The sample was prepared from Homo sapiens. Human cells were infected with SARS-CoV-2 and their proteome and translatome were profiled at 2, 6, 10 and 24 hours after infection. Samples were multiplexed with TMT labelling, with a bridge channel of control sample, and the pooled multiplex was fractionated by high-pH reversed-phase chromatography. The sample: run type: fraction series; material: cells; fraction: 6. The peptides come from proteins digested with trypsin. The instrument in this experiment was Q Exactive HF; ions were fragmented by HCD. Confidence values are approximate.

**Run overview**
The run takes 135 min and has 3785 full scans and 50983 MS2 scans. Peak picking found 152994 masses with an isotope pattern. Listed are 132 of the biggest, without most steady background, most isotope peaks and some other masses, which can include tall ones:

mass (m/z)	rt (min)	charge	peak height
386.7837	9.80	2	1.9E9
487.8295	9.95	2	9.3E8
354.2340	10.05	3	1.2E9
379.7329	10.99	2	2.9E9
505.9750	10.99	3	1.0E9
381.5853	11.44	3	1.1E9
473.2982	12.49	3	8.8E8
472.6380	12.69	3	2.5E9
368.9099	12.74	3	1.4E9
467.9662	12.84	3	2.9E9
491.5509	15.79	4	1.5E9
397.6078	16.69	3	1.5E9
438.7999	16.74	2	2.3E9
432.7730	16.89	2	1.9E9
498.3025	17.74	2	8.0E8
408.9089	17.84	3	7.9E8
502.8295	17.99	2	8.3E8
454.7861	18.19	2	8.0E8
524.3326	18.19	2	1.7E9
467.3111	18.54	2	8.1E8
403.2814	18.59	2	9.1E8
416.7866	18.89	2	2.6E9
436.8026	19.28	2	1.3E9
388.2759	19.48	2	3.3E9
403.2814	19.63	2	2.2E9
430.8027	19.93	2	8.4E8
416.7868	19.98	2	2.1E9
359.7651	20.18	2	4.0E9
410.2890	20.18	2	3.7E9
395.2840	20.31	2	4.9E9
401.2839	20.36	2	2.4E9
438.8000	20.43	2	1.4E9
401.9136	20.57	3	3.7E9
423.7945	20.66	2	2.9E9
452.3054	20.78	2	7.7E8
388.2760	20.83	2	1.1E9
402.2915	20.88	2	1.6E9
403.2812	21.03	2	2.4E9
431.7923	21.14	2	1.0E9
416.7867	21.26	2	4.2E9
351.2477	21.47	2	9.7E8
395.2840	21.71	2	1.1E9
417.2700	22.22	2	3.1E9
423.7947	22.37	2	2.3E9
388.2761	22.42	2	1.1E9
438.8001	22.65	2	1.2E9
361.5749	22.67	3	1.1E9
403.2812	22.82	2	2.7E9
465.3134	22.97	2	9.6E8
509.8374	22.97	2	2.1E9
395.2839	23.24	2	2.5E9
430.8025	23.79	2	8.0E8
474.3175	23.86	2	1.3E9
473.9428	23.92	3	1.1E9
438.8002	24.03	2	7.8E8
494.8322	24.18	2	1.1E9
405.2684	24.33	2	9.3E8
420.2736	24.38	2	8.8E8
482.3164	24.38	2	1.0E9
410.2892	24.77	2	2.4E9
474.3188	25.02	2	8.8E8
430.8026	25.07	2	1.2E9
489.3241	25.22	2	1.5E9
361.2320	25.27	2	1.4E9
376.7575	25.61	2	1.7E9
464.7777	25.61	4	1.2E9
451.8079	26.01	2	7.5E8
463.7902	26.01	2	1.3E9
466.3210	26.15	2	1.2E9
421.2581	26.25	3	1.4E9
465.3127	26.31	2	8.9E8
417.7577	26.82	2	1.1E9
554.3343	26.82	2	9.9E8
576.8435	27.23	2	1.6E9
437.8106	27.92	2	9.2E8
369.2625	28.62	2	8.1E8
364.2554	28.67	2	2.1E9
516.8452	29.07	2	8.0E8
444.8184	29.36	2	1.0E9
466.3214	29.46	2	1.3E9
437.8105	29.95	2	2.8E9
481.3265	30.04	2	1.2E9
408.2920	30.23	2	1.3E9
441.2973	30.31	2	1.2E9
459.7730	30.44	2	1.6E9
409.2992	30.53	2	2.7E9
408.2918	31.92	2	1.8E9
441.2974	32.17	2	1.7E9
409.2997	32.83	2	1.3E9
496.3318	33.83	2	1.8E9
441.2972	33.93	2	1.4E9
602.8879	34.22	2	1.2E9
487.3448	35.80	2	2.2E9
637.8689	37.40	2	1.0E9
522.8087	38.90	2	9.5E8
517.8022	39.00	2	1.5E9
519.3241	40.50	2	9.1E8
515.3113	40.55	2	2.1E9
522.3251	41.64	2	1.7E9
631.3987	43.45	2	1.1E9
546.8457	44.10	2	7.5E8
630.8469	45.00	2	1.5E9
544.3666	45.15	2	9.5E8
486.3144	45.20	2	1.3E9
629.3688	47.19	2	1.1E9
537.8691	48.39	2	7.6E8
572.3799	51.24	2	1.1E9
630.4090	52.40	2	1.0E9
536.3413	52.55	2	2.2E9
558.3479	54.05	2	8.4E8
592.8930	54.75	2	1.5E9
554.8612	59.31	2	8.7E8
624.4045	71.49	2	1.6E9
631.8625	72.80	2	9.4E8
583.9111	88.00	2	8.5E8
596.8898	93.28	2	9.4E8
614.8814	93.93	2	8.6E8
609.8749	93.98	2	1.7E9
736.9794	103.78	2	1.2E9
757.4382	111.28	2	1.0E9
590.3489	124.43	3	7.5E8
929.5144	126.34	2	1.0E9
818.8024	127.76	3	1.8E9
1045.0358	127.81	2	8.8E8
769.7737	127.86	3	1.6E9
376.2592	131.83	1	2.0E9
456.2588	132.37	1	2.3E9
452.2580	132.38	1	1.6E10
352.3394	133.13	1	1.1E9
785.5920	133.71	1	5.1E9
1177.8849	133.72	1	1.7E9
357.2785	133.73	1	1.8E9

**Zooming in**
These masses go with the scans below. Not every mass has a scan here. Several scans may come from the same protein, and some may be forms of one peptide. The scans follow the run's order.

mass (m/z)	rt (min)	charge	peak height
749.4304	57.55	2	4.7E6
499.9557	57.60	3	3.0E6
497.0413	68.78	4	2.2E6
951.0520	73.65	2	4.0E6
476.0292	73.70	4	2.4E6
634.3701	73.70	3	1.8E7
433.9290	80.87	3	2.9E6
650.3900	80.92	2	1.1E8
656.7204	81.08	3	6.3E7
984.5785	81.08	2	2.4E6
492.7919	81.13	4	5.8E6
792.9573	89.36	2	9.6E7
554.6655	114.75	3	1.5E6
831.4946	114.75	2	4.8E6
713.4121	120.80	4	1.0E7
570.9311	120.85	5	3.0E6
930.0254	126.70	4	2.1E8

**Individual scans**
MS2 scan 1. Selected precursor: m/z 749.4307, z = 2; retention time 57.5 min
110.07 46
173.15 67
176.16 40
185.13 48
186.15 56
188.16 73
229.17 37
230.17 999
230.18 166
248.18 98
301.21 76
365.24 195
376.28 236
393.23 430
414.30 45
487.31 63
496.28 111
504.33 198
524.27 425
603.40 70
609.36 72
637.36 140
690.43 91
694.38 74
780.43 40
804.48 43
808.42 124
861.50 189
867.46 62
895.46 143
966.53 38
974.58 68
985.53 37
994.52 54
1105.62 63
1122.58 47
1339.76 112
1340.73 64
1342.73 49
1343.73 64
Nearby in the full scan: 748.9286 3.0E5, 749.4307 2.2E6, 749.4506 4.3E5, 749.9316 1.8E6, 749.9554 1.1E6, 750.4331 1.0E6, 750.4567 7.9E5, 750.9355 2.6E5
First choice: (tmt)-YMIGNSVQK(tmt)
Reliability: very high, 99%
Fragment ions: [(230.17, "cleaved tag"), (393.23, "b1"), (524.27, "b2"), (376.28, "y1"), (504.33, "y2"), (365.24, "a1"), (861.50, "y6"), (895.46, "b6"), (637.36, "b3"), (808.42, "b5"), (496.28, "a2"), (690.43, "y4"), (694.38, "b4"), (609.36, "a3"), (603.40, "y3"), (974.58, "y7"), (487.31, "y2-NH3"), (1105.62, "y8"), (867.46, "a6"), (994.52, "b7"), (1122.58, "b8"), (804.48, "y5"), (780.43, "a5"), (966.53, "a7")]

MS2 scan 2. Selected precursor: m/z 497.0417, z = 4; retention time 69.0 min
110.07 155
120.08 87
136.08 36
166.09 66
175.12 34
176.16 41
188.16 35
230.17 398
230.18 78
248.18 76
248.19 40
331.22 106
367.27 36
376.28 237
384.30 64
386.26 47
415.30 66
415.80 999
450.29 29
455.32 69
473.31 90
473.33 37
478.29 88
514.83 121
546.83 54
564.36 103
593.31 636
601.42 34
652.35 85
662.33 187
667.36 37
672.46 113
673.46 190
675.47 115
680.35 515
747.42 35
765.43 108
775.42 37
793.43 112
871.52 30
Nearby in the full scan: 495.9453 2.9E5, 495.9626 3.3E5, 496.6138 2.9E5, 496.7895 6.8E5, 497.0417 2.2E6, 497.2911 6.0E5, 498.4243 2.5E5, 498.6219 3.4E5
First choice: (tmt)-TFDSIVM(ox)DPK(tmt)K(tmt) isolated at M+1
Reliability: very high, 99%
Fragment ions: [(415.80, "y3 2+"), (593.31, "b3"), (680.35, "b4"), (230.17, "cleaved tag"), (376.28, "y1"), (662.33, "b4-H2O"), (514.83, "y5-CH4SO 2+"), (793.43, "b5"), (765.43, "a5"), (331.22, "b1"), (473.31, "y4 2+"), (478.29, "b2"), (120.08, "imm F"), (652.35, "a4"), (455.32, "PK(tmt) internal"), (546.83, "y5 2+"), (775.42, "b5-H2O"), (367.27, "y2 2+"), (450.29, "a2")]

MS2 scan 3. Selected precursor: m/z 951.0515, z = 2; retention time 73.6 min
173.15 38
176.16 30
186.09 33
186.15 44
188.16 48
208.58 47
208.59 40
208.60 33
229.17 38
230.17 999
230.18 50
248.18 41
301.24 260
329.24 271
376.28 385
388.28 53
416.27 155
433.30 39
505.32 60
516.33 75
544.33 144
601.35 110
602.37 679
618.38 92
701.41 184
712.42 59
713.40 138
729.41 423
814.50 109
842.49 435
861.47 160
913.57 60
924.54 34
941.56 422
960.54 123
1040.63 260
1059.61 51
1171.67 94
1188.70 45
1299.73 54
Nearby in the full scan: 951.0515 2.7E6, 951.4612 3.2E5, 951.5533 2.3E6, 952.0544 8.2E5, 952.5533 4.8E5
First choice: (tmt)-VSQGQLVVMQPEK(tmt)
Reliability: very high, 99%
Fragment ions: [(230.17, "cleaved tag"), (602.37, "y3"), (842.49, "b6"), (729.41, "b5"), (941.56, "b7"), (376.28, "y1"), (329.24, "b1"), (301.24, "a1"), (1040.63, "b8"), (701.41, "a5"), (861.47, "y5"), (416.27, "b2"), (544.33, "b3"), (713.40, "y4-NH3"), (960.54, "y6"), (601.35, "b4"), (814.50, "a6"), (1171.67, "b9"), (516.33, "a3"), (913.57, "a7"), (505.32, "y2"), (712.42, "y4-H2O"), (1299.73, "b10"), (388.28, "a2"), (1059.61, "y7"), (924.54, "b7-NH3"), (186.09, "QG internal")]

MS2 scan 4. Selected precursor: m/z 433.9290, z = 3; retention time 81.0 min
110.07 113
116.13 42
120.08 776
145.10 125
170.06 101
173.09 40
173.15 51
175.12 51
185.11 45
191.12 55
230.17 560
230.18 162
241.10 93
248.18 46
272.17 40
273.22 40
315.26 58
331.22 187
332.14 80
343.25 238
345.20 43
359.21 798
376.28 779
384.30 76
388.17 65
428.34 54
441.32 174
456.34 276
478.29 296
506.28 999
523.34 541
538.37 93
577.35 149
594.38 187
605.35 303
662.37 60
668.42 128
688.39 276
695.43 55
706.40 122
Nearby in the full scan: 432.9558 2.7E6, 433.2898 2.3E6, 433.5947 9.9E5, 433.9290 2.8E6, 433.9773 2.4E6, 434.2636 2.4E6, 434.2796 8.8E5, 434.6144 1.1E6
First choice: (tmt)-EFVTAFK(tmt)
Reliability: very high, 99%
Fragment ions: [(506.28, "b2"), (359.21, "b1"), (376.28, "y1"), (120.08, "imm F"), (230.17, "cleaved tag"), (523.34, "y2"), (605.35, "b3"), (478.29, "a2"), (688.39, "b4-H2O"), (594.38, "y3"), (331.22, "a1"), (577.35, "a3"), (145.10, "TA-CO internal"), (706.40, "b4"), (695.43, "y4"), (173.09, "TA internal")]

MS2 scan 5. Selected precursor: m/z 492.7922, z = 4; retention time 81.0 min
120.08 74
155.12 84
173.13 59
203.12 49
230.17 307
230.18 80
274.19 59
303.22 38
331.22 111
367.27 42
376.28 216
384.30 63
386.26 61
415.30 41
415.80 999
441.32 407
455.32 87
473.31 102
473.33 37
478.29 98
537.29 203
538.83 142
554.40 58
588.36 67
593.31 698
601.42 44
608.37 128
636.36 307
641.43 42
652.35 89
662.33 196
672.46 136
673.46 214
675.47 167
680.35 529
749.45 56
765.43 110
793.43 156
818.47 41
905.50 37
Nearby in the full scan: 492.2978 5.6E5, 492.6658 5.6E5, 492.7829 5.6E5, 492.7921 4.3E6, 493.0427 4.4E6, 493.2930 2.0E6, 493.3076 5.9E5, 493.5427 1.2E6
First choice: (tmt)-TFDSIVMDPK(tmt)K(tmt)
Reliability: very high, 99%
Fragment ions: [(415.80, "y3 2+"), (593.31, "b3"), (680.35, "b4"), (230.17, "cleaved tag"), (376.28, "y1"), (662.33, "b4-H2O"), (793.43, "b5"), (538.83, "y5 2+"), (331.22, "b1"), (765.43, "a5"), (473.31, "y4 2+"), (478.29, "b2"), (652.35, "a4"), (455.32, "PK(tmt) internal"), (120.08, "imm F"), (588.36, "y6 2+"), (367.27, "y2 2+"), (303.22, "a1")]

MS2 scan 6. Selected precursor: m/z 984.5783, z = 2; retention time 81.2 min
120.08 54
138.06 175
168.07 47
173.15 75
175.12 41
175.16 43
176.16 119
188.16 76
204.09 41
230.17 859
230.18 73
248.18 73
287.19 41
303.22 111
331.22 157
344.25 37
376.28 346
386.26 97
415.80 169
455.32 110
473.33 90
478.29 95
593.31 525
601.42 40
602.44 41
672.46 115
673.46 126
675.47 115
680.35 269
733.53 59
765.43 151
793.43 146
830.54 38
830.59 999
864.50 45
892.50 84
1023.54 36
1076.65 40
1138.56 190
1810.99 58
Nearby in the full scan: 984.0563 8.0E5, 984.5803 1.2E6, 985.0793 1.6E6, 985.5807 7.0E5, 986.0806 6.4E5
The same neutral mass as scan 5, at another charge and at about the same time. Shared peaks include that scan's b1, b2, b3, b4, b5 and y1.
First choice: (tmt)-TFDSIVMDPK(tmt)K(tmt)
Reliability: very high, 99%
Fragment ions: [(830.59, "y3"), (230.17, "cleaved tag"), (593.31, "b3"), (376.28, "y1"), (680.35, "b4"), (1138.56, "b8"), (331.22, "b1"), (765.43, "a5"), (793.43, "b5"), (303.22, "a1"), (455.32, "PK(tmt) internal"), (478.29, "b2"), (892.50, "b6"), (733.53, "y2"), (120.08, "imm F"), (864.50, "a6"), (1076.65, "y5"), (1023.54, "b7")]

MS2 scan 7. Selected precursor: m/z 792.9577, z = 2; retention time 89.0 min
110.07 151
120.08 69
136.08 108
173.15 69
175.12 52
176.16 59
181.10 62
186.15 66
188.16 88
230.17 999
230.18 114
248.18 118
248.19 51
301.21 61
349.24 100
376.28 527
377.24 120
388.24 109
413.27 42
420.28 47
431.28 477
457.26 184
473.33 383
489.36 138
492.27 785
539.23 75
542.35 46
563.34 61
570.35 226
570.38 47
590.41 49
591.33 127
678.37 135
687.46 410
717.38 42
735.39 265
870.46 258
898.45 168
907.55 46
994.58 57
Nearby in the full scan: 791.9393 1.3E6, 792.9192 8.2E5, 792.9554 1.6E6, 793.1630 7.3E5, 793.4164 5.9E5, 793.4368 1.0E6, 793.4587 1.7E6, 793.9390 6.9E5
First choice: (tmt)-FDVSGYPTIK(tmt)
Reliability: low, 50%
Competing matches: (tmt)-FDVSGYPTLK(tmt) [low, 50%]
I/L variants: identical fragment masses.
Fragment ions under the best match: [(230.17, "cleaved tag"), (492.27, "b2"), (376.28, "y1"), (687.46, "y4"), (735.39, "b5"), (870.46, "a6"), (898.45, "b6"), (489.36, "y2"), (678.37, "b4"), (591.33, "b3"), (377.24, "b1"), (136.08, "imm Y"), (349.24, "a1"), (120.08, "imm F"), (563.34, "a3"), (994.58, "y7"), (590.41, "y3"), (907.55, "y6"), (717.38, "b5-H2O")]

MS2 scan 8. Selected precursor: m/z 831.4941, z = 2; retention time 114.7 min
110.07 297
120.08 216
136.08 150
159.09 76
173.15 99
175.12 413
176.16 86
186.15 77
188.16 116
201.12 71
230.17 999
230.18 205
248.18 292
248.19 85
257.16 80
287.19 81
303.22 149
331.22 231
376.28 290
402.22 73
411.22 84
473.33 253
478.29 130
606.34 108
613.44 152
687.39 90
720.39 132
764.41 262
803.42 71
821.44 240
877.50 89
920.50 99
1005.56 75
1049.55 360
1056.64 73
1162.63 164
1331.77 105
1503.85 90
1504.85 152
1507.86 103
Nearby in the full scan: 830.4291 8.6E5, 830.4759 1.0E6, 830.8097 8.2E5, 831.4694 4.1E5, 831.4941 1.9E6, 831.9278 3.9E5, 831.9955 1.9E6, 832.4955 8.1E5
First choice: (tmt)-TFQNTVELIIVR
Reliability: very high, 99%
Fragment ions: [(230.17, "cleaved tag"), (175.12, "y1"), (1049.55, "b7"), (821.44, "b5"), (331.22, "b1"), (120.08, "imm F"), (1162.63, "b8"), (613.44, "y5"), (303.22, "a1"), (720.39, "b4"), (478.29, "b2"), (606.34, "b3"), (1331.77, "y11"), (920.50, "b6"), (257.16, "y2-NH3"), (1056.64, "y9"), (803.42, "b5-H2O")]

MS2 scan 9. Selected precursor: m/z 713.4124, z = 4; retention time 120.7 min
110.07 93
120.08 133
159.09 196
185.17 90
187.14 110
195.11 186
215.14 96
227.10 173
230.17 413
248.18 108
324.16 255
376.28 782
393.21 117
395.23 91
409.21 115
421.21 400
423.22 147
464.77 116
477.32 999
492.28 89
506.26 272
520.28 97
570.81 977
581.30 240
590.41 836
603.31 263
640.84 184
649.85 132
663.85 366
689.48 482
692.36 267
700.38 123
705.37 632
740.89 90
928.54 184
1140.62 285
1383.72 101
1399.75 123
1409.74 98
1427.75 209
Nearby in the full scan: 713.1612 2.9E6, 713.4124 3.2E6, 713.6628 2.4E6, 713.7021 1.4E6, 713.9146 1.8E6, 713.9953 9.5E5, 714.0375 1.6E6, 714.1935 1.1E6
First choice: (tmt)-VREVSQPDWTPPPEVTLVLTK(tmt) isolated at M+1
Reliability: high, 90%
Fragment ions: [(477.32, "y2"), (570.81, "b8 2+"), (590.41, "y3"), (376.28, "y1"), (705.37, "b10-H2O 2+"), (689.48, "y4"), (230.17, "cleaved tag"), (421.21, "PPPE internal"), (663.85, "b9 2+"), (1140.62, "b8"), (324.16, "PPE internal"), (1427.75, "b10"), (159.09, "imm W"), (195.11, "PP internal"), (928.54, "b6"), (227.10, "PE internal"), (423.22, "PPEV internal"), (1399.75, "a10"), (393.21, "TPPP internal"), (464.77, "b6 2+"), (187.14, "TL-CO internal"), (1409.74, "b10-H2O"), (520.28, "PPPEV internal"), (215.14, "TL internal")]

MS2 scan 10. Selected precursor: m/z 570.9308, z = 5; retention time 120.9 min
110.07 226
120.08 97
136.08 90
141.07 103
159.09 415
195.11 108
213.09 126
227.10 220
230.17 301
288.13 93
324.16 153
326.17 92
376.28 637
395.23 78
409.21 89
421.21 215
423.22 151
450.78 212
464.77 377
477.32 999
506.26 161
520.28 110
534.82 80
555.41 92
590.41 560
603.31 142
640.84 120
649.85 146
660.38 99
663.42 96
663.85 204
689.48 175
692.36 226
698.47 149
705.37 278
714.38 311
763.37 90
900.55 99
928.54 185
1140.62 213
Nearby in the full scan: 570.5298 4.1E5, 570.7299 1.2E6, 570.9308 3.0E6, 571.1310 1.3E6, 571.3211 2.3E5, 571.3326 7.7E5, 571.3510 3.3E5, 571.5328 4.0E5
First choice: (tmt)-VREVSQPDWTPPPEVTLVLTK(tmt) isolated at M+1
Reliability: high, 90%
Fragment ions: [(477.32, "y2"), (376.28, "y1"), (590.41, "y3"), (159.09, "imm W"), (464.77, "b6 2+"), (714.38, "b10 2+"), (230.17, "cleaved tag"), (705.37, "b10-H2O 2+"), (227.10, "PE internal"), (421.21, "PPPE internal"), (1140.62, "b8"), (663.85, "b9 2+"), (928.54, "b6"), (689.48, "y4"), (324.16, "PPE internal"), (423.22, "PPEV internal"), (213.09, "PD internal"), (520.28, "PPPEV internal"), (195.11, "PP internal"), (900.55, "a6"), (663.42, "y10 2+"), (288.13, "WT internal"), (326.17, "PEV internal")]

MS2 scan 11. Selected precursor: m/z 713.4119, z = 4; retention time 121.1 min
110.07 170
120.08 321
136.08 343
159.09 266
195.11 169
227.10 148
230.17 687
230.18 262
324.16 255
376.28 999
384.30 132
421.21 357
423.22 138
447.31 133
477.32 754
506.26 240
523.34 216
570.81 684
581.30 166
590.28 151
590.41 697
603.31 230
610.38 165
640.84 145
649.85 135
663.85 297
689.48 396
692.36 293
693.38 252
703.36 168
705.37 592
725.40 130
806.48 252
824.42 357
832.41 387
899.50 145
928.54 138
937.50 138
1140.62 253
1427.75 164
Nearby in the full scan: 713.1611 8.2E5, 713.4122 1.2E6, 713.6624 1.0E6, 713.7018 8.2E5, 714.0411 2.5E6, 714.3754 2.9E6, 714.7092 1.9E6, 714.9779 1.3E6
First choice: (tmt)-VREVSQPDWTPPPEVTLVLTK(tmt) isolated at M+1
Reliability: high, 90%
Fragment ions: [(376.28, "y1"), (477.32, "y2"), (590.41, "y3"), (230.17, "cleaved tag"), (570.81, "b8 2+"), (705.37, "b10-H2O 2+"), (689.48, "y4"), (421.21, "PPPE internal"), (663.85, "b9 2+"), (159.09, "imm W"), (324.16, "PPE internal"), (1140.62, "b8"), (195.11, "PP internal"), (1427.75, "b10"), (227.10, "PE internal"), (928.54, "b6"), (423.22, "PPEV internal")]

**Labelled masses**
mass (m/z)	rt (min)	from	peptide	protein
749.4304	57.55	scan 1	(tmt)-YMIGNSVQK(tmt)	ERBIN
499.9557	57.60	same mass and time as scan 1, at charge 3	(tmt)-YMIGNSVQK(tmt)	ERBIN
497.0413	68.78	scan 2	(tmt)-TFDSIVM(ox)DPK(tmt)K(tmt) isolated at M+1	PDIA4
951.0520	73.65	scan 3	(tmt)-VSQGQLVVMQPEK(tmt)	PDIA4
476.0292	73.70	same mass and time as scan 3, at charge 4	(tmt)-VSQGQLVVMQPEK(tmt)	PDIA4
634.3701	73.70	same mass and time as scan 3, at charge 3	(tmt)-VSQGQLVVMQPEK(tmt)	PDIA4
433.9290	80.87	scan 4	(tmt)-EFVTAFK(tmt)	PDIA4
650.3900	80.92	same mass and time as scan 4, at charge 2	(tmt)-EFVTAFK(tmt)	PDIA4
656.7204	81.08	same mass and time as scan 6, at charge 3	(tmt)-TFDSIVMDPK(tmt)K(tmt)	PDIA4
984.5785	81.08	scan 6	(tmt)-TFDSIVMDPK(tmt)K(tmt)	PDIA4
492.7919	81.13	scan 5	(tmt)-TFDSIVMDPK(tmt)K(tmt)	PDIA4
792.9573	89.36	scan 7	(tmt)-FDVSGYPTIK(tmt) (I or L uncertain)	PDIA4
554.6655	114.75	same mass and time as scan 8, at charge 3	(tmt)-TFQNTVELIIVR	ERBIN
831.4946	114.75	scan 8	(tmt)-TFQNTVELIIVR	ERBIN
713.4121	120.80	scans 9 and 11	(tmt)-VREVSQPDWTPPPEVTLVLTK(tmt) isolated at M+1	PDIA4
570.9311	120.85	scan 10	(tmt)-VREVSQPDWTPPPEVTLVLTK(tmt) isolated at M+1	PDIA4
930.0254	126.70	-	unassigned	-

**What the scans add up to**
- Scans 1 and 8: 2 peptides of Erbin (ERBIN, Q96RT1). These scans cover residues 552-560 and 1397-1408 of its 1412 residues.
- Scans 2, 3, 4, 5, 6, 7, 9, 10 and 11: 5 peptides of Protein disulfide-isomerase A4 (PDIA4, P13667). These scans cover residues 132-141, 164-184, 350-362, 500-506 and 534-544 of its 645 residues.